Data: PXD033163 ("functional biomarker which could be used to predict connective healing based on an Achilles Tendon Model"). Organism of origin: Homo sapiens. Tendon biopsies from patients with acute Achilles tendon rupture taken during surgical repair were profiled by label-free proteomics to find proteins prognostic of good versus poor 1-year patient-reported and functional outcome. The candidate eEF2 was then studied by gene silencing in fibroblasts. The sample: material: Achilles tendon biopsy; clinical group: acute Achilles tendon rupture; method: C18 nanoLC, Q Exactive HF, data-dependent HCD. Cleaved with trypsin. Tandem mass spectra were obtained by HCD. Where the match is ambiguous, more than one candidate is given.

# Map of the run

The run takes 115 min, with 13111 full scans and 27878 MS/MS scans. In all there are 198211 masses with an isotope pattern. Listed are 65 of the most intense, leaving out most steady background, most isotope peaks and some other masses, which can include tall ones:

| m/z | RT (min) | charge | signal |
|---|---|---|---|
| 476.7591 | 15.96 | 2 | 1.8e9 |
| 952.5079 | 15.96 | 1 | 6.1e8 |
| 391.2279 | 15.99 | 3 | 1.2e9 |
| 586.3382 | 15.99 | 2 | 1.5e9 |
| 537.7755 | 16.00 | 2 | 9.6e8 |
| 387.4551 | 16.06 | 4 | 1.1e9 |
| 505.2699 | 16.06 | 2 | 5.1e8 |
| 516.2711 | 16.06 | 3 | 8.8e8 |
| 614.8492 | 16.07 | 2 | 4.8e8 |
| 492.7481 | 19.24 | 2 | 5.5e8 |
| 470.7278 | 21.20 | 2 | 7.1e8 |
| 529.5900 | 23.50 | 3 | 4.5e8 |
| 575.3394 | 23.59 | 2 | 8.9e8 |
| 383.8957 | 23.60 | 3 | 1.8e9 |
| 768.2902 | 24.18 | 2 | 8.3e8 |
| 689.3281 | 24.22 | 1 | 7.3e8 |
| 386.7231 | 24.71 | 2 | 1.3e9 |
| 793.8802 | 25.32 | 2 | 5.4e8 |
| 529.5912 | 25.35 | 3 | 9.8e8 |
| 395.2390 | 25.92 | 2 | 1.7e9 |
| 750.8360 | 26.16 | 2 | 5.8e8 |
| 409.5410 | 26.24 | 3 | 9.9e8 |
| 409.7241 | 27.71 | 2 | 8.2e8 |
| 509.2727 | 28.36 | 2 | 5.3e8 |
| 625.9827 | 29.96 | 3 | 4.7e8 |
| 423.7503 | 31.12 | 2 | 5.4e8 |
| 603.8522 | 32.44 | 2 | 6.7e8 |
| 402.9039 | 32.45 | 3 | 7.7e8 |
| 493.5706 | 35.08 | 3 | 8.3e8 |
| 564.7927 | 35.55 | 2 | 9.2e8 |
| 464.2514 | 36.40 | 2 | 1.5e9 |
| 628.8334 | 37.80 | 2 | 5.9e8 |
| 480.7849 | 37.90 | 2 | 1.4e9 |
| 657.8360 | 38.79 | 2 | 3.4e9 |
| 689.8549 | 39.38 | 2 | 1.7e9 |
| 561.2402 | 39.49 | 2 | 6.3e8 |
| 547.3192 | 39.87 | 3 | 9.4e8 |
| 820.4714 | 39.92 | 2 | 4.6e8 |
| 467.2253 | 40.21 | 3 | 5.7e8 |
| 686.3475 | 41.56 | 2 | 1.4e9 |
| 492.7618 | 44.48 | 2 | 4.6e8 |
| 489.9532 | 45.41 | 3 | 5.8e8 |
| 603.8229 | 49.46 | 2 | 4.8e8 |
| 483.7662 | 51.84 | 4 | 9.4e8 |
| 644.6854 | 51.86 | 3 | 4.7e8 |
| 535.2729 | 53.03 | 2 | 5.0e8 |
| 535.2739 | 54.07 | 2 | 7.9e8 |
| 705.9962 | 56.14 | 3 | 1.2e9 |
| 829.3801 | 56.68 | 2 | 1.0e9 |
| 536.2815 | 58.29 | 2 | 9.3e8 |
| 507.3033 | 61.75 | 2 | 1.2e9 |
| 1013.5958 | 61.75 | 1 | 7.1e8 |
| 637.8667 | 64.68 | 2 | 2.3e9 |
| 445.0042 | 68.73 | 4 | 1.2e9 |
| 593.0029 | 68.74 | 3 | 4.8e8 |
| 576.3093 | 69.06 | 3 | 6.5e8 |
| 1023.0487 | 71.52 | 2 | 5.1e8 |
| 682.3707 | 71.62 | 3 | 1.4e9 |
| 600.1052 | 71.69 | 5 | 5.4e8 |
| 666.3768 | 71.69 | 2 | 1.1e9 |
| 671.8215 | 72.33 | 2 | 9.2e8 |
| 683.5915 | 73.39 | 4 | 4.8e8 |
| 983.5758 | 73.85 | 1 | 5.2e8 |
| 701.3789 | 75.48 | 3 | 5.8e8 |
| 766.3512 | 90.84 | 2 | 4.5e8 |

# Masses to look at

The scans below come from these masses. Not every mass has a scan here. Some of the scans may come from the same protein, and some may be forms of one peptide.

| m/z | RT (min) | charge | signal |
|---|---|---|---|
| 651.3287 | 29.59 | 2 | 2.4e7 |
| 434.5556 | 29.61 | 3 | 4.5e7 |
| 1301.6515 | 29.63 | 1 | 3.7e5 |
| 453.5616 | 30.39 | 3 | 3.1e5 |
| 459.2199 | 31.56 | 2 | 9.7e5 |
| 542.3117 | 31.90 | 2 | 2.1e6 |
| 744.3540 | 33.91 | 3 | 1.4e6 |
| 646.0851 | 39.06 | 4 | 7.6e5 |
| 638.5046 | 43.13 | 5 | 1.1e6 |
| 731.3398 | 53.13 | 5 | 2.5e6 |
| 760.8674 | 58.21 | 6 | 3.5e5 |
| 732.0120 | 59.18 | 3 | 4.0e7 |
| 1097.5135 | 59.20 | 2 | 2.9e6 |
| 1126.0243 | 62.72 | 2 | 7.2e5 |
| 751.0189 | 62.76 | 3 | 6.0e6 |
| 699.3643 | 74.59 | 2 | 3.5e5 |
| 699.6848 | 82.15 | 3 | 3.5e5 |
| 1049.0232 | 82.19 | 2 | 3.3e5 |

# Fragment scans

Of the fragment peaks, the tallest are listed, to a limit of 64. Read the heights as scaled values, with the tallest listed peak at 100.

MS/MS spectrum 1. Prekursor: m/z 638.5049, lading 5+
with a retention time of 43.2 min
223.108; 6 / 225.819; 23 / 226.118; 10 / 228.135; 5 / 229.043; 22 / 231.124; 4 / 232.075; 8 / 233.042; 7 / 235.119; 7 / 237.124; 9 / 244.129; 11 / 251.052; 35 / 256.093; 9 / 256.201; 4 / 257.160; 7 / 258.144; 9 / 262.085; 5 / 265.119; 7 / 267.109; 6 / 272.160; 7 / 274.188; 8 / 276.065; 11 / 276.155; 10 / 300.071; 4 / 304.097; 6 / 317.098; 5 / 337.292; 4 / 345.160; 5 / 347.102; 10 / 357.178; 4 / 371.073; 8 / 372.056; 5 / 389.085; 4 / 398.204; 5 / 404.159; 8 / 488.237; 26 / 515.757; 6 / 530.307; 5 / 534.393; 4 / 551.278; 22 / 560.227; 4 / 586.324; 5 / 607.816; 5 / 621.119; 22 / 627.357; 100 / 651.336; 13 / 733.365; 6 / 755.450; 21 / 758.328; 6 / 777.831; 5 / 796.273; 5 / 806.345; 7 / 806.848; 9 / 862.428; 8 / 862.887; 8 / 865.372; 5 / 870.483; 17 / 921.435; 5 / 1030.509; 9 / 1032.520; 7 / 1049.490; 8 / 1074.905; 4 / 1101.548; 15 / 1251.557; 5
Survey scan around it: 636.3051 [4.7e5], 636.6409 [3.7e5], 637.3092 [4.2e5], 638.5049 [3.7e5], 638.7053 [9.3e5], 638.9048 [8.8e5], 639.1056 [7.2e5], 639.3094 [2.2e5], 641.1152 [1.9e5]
Assignments: 274.188 = y2 +VR, 530.307 = y4 +QQ, 627.357 = y5 +P, 755.450 = y6 +K, 870.483 = y7 +D, 1030.509 = y8 +C[Carbamidomethyl], 515.757 = y8^2, 1101.548 = y9 +A, 551.278 = y9^2, 607.816 = y10^2 +I, 651.336 = y11^2 +S, 228.135 = b3 +GIG, 758.328 = b7, 806.345 = b14^2, 862.887 = b15^2 +L, 257.160 = y2-NH3, 272.160 = internal-SIA, 304.097 = internal-GDM, 345.160 = internal-IAC[Carbamidomethyl], 347.102 = internal-AC[Carbamidomethyl]D, 357.178 = internal-ENL, 404.159 = internal-C[Carbamidomethyl]DK, 806.848 = b14^2 iso1
Hits:
1) GIGDMFHEKHESENLYSIAC[Carbamidomethyl]DKPQQVR [confident]
Source protein: Collagen alpha-2(VI) chain (COL6A2, P12110)

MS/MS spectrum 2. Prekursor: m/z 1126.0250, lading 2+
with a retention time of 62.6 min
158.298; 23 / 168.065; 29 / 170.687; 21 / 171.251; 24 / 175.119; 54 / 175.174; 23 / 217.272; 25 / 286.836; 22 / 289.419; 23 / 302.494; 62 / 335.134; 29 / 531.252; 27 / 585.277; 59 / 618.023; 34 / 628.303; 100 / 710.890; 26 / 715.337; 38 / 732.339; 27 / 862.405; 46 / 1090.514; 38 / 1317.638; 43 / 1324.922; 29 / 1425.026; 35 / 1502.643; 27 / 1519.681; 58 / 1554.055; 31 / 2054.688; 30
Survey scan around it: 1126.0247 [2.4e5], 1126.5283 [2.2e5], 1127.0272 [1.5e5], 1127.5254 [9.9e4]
Assignments: 175.119 = y1 +R, 531.252 = y5, 628.303 = y6 +P, 715.337 = y7 +S, 862.405 = y8 +F, 1090.514 = y10 +EV, 1317.638 = y12 +QV, 1519.681 = y14 +SD, 335.134 = b3 +[Carbamidomethyl]-YGG, 585.277 = b5 +LH, 732.339 = b6 +F
Hits:
1) [Carbamidomethyl]-YGGLHFSDQVEVFSPPGSDR [likely]
Source protein: Collagen alpha-2(VI) chain (COL6A2, P12110), if the peptide is right

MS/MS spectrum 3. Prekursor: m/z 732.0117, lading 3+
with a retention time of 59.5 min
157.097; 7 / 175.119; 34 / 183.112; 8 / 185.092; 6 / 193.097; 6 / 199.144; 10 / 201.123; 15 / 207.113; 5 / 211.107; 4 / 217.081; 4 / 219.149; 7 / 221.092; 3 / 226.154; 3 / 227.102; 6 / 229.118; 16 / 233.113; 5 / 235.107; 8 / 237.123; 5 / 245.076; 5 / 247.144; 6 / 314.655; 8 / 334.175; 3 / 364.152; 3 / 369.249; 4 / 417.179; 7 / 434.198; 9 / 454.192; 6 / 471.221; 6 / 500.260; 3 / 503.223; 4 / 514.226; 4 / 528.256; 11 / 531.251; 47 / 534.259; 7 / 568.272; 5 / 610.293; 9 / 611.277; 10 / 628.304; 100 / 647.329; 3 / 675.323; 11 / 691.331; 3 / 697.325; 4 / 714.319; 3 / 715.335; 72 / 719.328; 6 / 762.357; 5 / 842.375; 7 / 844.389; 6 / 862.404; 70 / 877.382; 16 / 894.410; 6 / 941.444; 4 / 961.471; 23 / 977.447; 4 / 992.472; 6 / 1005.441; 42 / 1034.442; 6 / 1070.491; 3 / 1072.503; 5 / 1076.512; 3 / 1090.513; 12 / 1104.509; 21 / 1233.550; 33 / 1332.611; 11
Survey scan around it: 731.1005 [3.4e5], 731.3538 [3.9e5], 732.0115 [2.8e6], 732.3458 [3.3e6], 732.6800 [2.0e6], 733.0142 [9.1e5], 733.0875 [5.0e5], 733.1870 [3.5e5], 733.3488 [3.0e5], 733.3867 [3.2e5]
Assignments: 175.119 = y1 +R, 434.198 = y4 +GSD, 531.251 = y5 +P, 628.304 = y6 +P, 314.655 = y6^2, 715.335 = y7 +S, 862.404 = y8 +F, 961.471 = y9 +V, 1090.513 = y10 +E, 221.092 = b2 +YG, 528.256 = b5 +GLH, 675.323 = b6 +F, 762.357 = b7 +S, 877.382 = b8 +D, 1005.441 = b9 +Q, 503.223 = b9^2, 1104.509 = b10 +V, 1233.550 = b11 +E, 1332.611 = b12 +V, 514.226 = y5-NH3, 610.293 = y6-H2O, 611.277 = y6-NH3, 697.325 = y7-H2O, 844.389 = y8-H2O, 1072.503 = y10-H2O, 193.097 = a2, 500.260 = a5, 647.329 = a6, 977.447 = a9, 1076.512 = a10, 157.097 = internal-SP-CO, 185.092 = internal-SP, 201.123 = internal-VE-CO, 207.113 = internal-FS-CO, 211.107 = internal-VE-H2O, 219.149 = internal-VF-CO, 229.118 = internal-VE, 235.107 = internal-FS, 247.144 = internal-VF, 334.175 = internal-VFS, 454.192 = internal-PPGSD
Hits:
1) YGGLHFSDQVEVFSPPGSDR [confident]
Source protein: Collagen alpha-2(VI) chain (COL6A2, P12110)

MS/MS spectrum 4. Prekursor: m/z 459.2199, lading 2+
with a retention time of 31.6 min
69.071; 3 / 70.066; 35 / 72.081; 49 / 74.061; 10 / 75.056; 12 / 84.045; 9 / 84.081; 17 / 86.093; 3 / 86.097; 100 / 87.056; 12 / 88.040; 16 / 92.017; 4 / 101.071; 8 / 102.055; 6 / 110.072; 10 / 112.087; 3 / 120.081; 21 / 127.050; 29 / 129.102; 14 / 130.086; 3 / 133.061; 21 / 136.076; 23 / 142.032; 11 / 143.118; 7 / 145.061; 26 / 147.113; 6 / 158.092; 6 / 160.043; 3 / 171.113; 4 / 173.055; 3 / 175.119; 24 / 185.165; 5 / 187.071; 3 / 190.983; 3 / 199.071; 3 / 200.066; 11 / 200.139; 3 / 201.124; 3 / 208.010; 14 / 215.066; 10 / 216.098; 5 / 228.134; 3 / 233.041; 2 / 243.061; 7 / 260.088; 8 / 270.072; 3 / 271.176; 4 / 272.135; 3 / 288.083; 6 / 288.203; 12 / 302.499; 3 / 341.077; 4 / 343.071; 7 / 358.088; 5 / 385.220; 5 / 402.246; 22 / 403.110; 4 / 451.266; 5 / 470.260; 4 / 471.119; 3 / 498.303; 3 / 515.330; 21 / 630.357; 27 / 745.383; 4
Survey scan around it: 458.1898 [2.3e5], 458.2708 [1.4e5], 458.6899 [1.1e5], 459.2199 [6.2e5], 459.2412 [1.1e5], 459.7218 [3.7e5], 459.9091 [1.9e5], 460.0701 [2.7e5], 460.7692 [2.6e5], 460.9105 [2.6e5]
Assignments: 175.119 = y1 +R, 288.203 = y2 +L, 402.246 = y3 +N, 515.330 = y4 +L, 630.357 = y5 +D, 745.383 = y6 +D, 173.055 = b1 +[Carbamidomethyl]-D, 288.083 = b2 +D, 403.110 = b3 +D, 158.092 = y1-NH3, 271.176 = y2-NH3, 385.220 = y3-NH3, 498.303 = y4-NH3, 270.072 = b2-H2O, 145.061 = a1, 260.088 = a2, 86.097 = imm L/I, 87.056 = imm N, 88.040 = imm D, 112.087 = imm R-NH3
Hits:
1) [Carbamidomethyl]-DDDLNLR [probable]
Source protein: Collagen alpha-2(VI) chain (COL6A2, P12110)

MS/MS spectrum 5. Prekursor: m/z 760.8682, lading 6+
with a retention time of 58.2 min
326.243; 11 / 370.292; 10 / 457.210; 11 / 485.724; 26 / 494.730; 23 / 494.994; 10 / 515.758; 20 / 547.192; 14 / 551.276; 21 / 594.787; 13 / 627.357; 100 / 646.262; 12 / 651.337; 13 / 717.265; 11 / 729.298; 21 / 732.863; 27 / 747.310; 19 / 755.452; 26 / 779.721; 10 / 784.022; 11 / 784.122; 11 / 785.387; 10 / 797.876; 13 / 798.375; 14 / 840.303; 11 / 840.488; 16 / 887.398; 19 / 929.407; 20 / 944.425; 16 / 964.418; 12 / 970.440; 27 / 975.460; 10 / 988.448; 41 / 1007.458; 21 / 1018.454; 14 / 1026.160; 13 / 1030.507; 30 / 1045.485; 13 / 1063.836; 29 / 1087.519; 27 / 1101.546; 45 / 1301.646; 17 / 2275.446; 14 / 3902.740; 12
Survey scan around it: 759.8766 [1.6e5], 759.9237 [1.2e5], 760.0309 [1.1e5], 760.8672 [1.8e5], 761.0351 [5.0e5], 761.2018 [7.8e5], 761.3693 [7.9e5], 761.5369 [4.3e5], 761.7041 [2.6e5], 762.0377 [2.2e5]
Assignments: 627.357 = y5, 755.452 = y6 +K, 1030.507 = y8 +C[Carbamidomethyl]D, 515.758 = y8^2, 1101.546 = y9 +A, 551.276 = y9^2, 651.337 = y11^2 +SI, 732.863 = y12^2 +Y, 887.398 = b7, 988.448 = b8 +T, 494.730 = b8^2, 1087.519 = b9 +V, 594.787 = b10^2 +T, 970.440 = b8-H2O, 485.724 = b8-H2O^2, 547.192 = internal-C[Carbamidomethyl]DRD
Hits:
1) [Carbamidomethyl]-ALC[Carbamidomethyl]DRDVTVTAIGIGDMFHEKHESENLYSIAC[Carbamidomethyl]DKPQQVR [unlikely]
Source protein: Collagen alpha-2(VI) chain (COL6A2, P12110), if the peptide is right

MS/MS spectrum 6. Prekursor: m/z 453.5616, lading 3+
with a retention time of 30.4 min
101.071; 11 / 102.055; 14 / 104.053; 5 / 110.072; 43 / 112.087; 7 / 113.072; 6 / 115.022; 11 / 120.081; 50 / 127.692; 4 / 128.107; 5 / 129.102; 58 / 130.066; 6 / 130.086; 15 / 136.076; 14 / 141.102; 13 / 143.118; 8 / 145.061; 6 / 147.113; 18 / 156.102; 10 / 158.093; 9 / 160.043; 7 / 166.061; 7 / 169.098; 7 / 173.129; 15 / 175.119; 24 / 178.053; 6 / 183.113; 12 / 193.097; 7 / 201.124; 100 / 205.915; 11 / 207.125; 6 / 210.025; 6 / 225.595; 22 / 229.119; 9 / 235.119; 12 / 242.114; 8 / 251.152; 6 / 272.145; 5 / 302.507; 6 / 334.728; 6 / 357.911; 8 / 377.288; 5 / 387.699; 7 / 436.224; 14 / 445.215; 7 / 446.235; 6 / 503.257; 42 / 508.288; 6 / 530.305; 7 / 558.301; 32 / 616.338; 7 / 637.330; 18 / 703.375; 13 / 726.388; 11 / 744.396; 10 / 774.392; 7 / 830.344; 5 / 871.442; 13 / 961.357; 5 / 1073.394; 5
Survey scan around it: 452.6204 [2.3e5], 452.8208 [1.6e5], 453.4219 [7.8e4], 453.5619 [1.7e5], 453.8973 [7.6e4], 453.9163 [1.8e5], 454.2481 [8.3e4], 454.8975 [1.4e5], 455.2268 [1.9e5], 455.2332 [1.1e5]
Assignments: 175.119 = y1 +R, 637.330 = y4 +E[Carbamidomethyl]LY, 774.392 = y5 +H, 387.699 = y5^2, 871.442 = y6 +P, 436.224 = y6^2, 229.119 = b2 +DI, 158.093 = y1-NH3, 201.124 = a2, 110.072 = imm H, 112.087 = imm R-NH3, 136.076 = imm Y
Hits:
1) DIASTPHE[Carbamidomethyl]LYR [possible]
Source protein: Collagen alpha-2(VI) chain (COL6A2, P12110), if the peptide is right

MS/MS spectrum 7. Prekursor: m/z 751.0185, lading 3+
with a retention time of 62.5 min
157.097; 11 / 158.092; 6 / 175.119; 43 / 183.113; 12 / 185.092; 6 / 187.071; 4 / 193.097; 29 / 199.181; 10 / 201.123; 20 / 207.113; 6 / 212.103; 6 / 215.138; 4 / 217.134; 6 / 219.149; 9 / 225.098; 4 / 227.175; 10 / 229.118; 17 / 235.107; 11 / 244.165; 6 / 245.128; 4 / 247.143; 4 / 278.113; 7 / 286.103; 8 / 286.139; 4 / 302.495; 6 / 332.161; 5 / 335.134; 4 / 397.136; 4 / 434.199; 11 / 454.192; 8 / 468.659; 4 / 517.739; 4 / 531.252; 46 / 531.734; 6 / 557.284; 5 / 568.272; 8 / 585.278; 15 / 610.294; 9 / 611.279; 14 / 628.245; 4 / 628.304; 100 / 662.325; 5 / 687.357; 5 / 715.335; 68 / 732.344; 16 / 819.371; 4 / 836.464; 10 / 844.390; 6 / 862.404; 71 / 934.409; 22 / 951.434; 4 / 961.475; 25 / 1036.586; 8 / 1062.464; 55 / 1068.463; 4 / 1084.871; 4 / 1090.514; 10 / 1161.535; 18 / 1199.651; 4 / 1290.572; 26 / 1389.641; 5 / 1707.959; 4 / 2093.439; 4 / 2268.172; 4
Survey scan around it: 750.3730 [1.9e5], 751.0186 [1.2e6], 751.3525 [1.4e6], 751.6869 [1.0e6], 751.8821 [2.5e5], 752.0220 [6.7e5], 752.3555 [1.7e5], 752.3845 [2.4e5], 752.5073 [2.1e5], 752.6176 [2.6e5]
Relative to scan 3, the neutral mass is about 57.02 Da heavier. Recurring here: scan 3's y1, y4, y5, y6, y7, y8, y9 and y10. Shifted by that mass: scan 3's b2 to 278.113, b5 to 585.278, b6 to 732.344, b7 to 819.371, b8 to 934.409.
Assignments: 175.119 = y1 +R, 434.199 = y4 +GSD, 531.252 = y5 +P, 628.304 = y6 +P, 715.335 = y7 +S, 862.404 = y8 +F, 961.475 = y9 +V, 1090.514 = y10 +E, 278.113 = b2 +[Carbamidomethyl]-YG, 335.134 = b3 +G, 585.278 = b5 +LH, 732.344 = b6 +F, 819.371 = b7 +S, 934.409 = b8 +D, 1062.464 = b9 +Q, 531.734 = b9^2, 1161.535 = b10 +V, 1290.572 = b11 +E, 1389.641 = b12 +V, 158.092 = y1-NH3, 610.294 = y6-H2O, 611.279 = y6-NH3, 844.390 = y8-H2O, 193.097 = a1, 557.284 = a5, 157.097 = internal-SP-CO, 185.092 = internal-SP, 201.123 = internal-VE-CO, 207.113 = internal-FS-CO, 219.149 = internal-VF-CO, 229.118 = internal-VE, 235.107 = internal-FS, 247.143 = internal-VF, 332.161 = internal-FSP, 454.192 = internal-PPGSD
Hits:
1) [Carbamidomethyl]-YGGLHFSDQVEVFSPPGSDR [likely]
Source protein: Collagen alpha-2(VI) chain (COL6A2, P12110), if the peptide is right

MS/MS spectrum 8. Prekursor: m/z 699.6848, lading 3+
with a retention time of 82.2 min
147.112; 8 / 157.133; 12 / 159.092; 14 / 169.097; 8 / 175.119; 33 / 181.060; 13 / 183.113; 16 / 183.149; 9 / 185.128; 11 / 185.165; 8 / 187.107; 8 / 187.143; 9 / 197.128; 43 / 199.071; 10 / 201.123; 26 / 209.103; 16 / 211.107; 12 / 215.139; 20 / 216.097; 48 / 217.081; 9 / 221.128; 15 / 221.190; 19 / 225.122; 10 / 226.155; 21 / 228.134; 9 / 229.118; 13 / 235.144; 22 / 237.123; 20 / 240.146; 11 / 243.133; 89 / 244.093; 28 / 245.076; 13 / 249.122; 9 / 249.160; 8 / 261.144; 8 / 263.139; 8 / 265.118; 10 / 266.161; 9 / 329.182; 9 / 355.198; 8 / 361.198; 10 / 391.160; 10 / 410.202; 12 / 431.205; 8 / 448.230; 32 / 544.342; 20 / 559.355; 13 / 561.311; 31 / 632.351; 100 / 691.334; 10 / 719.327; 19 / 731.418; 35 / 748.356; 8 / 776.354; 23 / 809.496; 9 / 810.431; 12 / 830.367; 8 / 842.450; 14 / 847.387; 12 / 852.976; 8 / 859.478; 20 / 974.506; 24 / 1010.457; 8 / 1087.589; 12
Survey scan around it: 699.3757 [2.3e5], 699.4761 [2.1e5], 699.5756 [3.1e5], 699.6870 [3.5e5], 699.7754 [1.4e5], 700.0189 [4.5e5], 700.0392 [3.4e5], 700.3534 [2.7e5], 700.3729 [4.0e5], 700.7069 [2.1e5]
Assignments: 175.119 = y1 +R, 361.198 = y2 +W, 448.230 = y3 +S, 561.311 = y4 +L, 632.351 = y5 +A, 731.418 = y6 +V, 859.478 = y7 +Q, 974.506 = y8 +D, 1087.589 = y9 +L, 216.097 = b2 +SQ, 329.182 = b3 +L, 847.387 = b7, 1010.457 = b8 +Y, 431.205 = y3-NH3, 842.450 = y7-NH3, 199.071 = b2-NH3, 830.367 = b7-NH3, 391.160 = internal-NEF, 159.092 = imm W
Hits:
1) SQLQNEFYLDQVALSWR [confident]
Source protein: Collagen alpha-2(VI) chain (COL6A2, P12110)

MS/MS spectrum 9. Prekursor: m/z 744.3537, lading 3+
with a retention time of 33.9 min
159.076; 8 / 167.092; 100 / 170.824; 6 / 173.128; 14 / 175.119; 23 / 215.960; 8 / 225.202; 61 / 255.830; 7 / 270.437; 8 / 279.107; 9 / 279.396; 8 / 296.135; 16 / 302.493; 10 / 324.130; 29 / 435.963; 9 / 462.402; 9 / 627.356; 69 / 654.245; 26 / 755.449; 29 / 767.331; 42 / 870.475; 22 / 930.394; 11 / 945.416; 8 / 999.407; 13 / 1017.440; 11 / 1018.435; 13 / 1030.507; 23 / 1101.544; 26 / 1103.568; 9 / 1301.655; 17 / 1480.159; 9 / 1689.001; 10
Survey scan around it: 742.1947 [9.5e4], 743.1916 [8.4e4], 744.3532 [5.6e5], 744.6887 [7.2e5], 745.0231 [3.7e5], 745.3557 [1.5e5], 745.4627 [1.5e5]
Assignments: 175.119 = y1 +R, 627.356 = y5, 755.449 = y6 +K, 870.475 = y7 +D, 1030.507 = y8 +C[Carbamidomethyl], 1101.544 = y9 +A, 1301.655 = y11 +SI, 324.130 = b2 +[Carbamidomethyl]-HE, 654.245 = b5 +SEN, 767.331 = b6 +L, 930.394 = b7 +Y, 999.407 = b8-H2O, 167.092 = a1, 296.135 = a2
Hits:
1) [Carbamidomethyl]-HESENLYSIAC[Carbamidomethyl]DKPQQVR [possible]
2) H[Carbamidomethyl]ESENLYSIAC[Carbamidomethyl]DKPQQVR [unlikely]
3) HE[Carbamidomethyl]SENLYSIAC[Carbamidomethyl]DKPQQVR [unlikely]
Source protein: Collagen alpha-2(VI) chain (COL6A2, P12110), if the peptide is right

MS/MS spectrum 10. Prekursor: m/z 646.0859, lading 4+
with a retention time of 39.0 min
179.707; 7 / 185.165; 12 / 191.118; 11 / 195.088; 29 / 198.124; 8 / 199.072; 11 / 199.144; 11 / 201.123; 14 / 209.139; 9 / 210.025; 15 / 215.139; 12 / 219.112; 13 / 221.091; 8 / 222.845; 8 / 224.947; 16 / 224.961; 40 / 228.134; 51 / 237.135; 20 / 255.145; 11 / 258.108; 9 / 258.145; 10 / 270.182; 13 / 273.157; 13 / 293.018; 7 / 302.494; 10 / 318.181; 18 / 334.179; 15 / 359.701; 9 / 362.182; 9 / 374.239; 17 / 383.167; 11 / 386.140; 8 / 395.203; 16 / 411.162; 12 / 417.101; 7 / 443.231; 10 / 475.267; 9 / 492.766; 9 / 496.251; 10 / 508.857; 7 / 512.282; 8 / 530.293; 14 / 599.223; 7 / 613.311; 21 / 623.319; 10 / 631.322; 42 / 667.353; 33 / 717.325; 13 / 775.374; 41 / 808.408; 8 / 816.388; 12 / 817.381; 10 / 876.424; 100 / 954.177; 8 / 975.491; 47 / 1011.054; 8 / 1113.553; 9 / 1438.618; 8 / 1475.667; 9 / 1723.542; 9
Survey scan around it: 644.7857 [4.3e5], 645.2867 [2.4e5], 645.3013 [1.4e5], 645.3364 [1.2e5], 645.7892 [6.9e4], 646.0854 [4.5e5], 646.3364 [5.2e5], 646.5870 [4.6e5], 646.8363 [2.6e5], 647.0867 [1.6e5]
Assignments: 374.239 = y4, 631.322 = y6 +PC[Carbamidomethyl], 775.374 = y8 +GS, 876.424 = y9 +T, 975.491 = y10 +V, 273.157 = b2 +[Carbamidomethyl]-SK, 530.293 = b5 +GTV, 667.353 = b6 +H, 334.179 = b6^2, 443.231 = b8^2 +FA, 492.766 = b9^2 +V, 255.145 = b2-H2O, 512.282 = b5-H2O, 228.134 = internal-GGI, 258.145 = internal-GTV, 270.182 = internal-AVV, 318.181 = internal-FAV, 395.203 = internal-GTVH, 411.162 = internal-TDGH
Hits:
1) [Carbamidomethyl]-SKGTVHFAVVITDGHVTGSPC[Carbamidomethyl]GGIK [unlikely]
Source protein: Collagen alpha-2(VI) chain (COL6A2, P12110), if the peptide is right

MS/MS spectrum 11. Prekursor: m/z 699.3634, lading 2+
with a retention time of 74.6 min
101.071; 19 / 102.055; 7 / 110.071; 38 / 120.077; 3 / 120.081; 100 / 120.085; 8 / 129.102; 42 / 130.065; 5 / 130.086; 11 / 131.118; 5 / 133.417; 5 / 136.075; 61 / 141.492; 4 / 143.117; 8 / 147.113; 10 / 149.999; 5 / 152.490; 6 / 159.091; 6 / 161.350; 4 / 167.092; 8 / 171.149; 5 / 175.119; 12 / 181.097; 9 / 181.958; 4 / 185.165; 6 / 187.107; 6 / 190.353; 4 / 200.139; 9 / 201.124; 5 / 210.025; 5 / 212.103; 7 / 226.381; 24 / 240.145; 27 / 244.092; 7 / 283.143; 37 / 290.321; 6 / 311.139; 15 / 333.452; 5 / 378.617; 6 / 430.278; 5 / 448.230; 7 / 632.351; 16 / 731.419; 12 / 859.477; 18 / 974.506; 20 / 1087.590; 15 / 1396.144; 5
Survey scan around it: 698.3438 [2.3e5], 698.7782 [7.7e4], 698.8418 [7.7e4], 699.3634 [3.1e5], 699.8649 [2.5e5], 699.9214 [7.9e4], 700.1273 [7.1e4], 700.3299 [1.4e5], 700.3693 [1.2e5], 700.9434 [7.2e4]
Compared with scan 8, the neutral mass is about 699.32 Da lighter. Recurring here: that scan's y1, y3, y5, y6, y7, y8 and y9. Shifted by that mass: scan 8's b8 to 311.139 (b2 here).
Assignments: 175.119 = y1 +R, 448.230 = y3 +SW, 632.351 = y5 +AL, 731.419 = y6 +V, 859.477 = y7 +Q, 974.506 = y8 +D, 1087.590 = y9 +L, 311.139 = b2 +FY, 283.143 = a2, 201.124 = internal-LS, 244.092 = internal-DQ, 101.071 = imm Q, 120.081 = imm F, 136.075 = imm Y, 159.091 = imm W
Hits:
1) FYLDQVALSWR [confident]
Source protein: Collagen alpha-2(VI) chain (COL6A2, P12110)

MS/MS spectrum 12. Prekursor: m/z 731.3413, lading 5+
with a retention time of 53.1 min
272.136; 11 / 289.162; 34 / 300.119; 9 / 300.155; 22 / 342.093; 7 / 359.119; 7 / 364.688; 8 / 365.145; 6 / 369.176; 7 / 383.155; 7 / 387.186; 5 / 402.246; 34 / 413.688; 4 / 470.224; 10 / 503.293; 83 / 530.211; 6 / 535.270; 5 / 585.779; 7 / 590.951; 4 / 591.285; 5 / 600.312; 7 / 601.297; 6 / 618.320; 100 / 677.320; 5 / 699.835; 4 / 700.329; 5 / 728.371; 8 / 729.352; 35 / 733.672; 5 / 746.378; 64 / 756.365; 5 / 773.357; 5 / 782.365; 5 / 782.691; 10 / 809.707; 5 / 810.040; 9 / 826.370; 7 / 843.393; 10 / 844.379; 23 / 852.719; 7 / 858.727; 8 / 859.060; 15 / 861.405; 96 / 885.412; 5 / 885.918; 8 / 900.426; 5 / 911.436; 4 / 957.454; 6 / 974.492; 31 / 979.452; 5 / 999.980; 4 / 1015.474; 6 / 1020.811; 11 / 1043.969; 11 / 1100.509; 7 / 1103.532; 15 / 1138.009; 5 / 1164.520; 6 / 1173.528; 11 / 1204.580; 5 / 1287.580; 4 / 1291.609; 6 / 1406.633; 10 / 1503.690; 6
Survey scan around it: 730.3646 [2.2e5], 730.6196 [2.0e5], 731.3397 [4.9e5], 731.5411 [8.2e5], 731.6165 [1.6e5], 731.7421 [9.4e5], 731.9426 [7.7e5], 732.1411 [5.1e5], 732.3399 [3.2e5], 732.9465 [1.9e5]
Assignments: none made
Hits: no confident match

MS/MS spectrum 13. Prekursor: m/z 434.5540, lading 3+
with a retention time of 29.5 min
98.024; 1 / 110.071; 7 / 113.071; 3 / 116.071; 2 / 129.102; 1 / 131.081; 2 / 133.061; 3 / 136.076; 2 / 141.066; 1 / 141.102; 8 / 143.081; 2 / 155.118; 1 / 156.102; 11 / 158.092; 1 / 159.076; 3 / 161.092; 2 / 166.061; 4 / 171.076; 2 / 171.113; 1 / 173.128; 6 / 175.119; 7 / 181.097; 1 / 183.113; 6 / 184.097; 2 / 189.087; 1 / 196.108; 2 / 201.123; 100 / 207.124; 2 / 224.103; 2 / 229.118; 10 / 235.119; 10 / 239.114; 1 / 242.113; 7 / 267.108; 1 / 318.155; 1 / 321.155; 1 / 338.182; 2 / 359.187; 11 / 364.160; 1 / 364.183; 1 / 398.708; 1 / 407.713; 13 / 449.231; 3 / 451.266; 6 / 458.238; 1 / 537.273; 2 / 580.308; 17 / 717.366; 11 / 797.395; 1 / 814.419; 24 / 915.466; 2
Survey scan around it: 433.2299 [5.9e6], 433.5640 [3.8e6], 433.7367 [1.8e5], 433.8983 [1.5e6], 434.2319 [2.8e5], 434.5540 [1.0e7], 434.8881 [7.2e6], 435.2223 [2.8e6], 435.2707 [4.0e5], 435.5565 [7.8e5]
Assignments: 175.119 = y1 +R, 338.182 = y2 +Y, 451.266 = y3 +L, 580.308 = y4 +E, 717.366 = y5 +H, 359.187 = y5^2, 814.419 = y6 +P, 407.713 = y6^2, 915.466 = y7 +T, 458.238 = y7^2, 537.273 = y9^2 +AS, 229.118 = b2 +DI, 158.092 = y1-NH3, 321.155 = y2-NH3, 797.395 = y6-NH3, 398.708 = y6-H2O^2, 449.231 = y7-H2O^2, 201.123 = a2, 131.081 = internal-AS-CO, 141.066 = internal-AS-H2O, 159.076 = internal-AS, 161.092 = internal-ST-CO, 171.076 = internal-ST-H2O, 189.087 = internal-ST, 207.124 = internal-PH-CO, 235.119 = internal-PH, 239.114 = internal-HE-CO, 267.108 = internal-HE, 364.160 = internal-PHE, 110.071 = imm H, 136.076 = imm Y
Hits:
1) DIASTPHELYR [confident]
Source protein: Collagen alpha-2(VI) chain (COL6A2, P12110)

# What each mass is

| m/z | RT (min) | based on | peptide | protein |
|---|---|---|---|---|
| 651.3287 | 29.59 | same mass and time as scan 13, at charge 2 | DIASTPHELYR | COL6A2 |
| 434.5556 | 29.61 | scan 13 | DIASTPHELYR | COL6A2 |
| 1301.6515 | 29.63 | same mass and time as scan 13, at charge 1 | DIASTPHELYR | COL6A2 |
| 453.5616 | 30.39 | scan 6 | DIASTPHE[Carbamidomethyl]LYR (only a guess) | COL6A2, if the peptide is right |
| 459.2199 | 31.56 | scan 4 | [Carbamidomethyl]-DDDLNLR | COL6A2 |
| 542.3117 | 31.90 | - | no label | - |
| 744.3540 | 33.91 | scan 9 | [Carbamidomethyl]-HESENLYSIAC[Carbamidomethyl]DKPQQVR (only a guess) | COL6A2, if the peptide is right |
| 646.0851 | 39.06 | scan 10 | [Carbamidomethyl]-SKGTVHFAVVITDGHVTGSPC[Carbamidomethyl]GGIK (only a guess) | COL6A2, if the peptide is right |
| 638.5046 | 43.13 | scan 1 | GIGDMFHEKHESENLYSIAC[Carbamidomethyl]DKPQQVR | COL6A2 |
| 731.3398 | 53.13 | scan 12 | no label | - |
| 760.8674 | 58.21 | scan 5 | [Carbamidomethyl]-ALC[Carbamidomethyl]DRDVTVTAIGIGDMFHEKHESENLYSIAC[Carbamidomethyl]DKPQQVR (only a guess) | COL6A2, if the peptide is right |
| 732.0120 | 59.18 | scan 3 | YGGLHFSDQVEVFSPPGSDR | COL6A2 |
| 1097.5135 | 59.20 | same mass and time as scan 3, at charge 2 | YGGLHFSDQVEVFSPPGSDR | COL6A2 |
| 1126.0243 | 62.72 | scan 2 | [Carbamidomethyl]-YGGLHFSDQVEVFSPPGSDR (uncertain) | COL6A2, if the peptide is right |
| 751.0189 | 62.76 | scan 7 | [Carbamidomethyl]-YGGLHFSDQVEVFSPPGSDR (uncertain) | COL6A2, if the peptide is right |
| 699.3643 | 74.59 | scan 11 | FYLDQVALSWR | COL6A2 |
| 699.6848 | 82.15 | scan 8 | SQLQNEFYLDQVALSWR | COL6A2 |
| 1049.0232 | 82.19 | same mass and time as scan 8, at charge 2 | SQLQNEFYLDQVALSWR | COL6A2 |

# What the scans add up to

- Scans 1, 3, 4, 8, 11 and 13: 6 peptides of Collagen alpha-2(VI) chain (COL6A2, P12110). These scans cover residues 79-115, 203-213, 739-745 and 758-784 of its 1019 residues. Scans 2, 5, 6, 7, 9 and 10 may belong here too.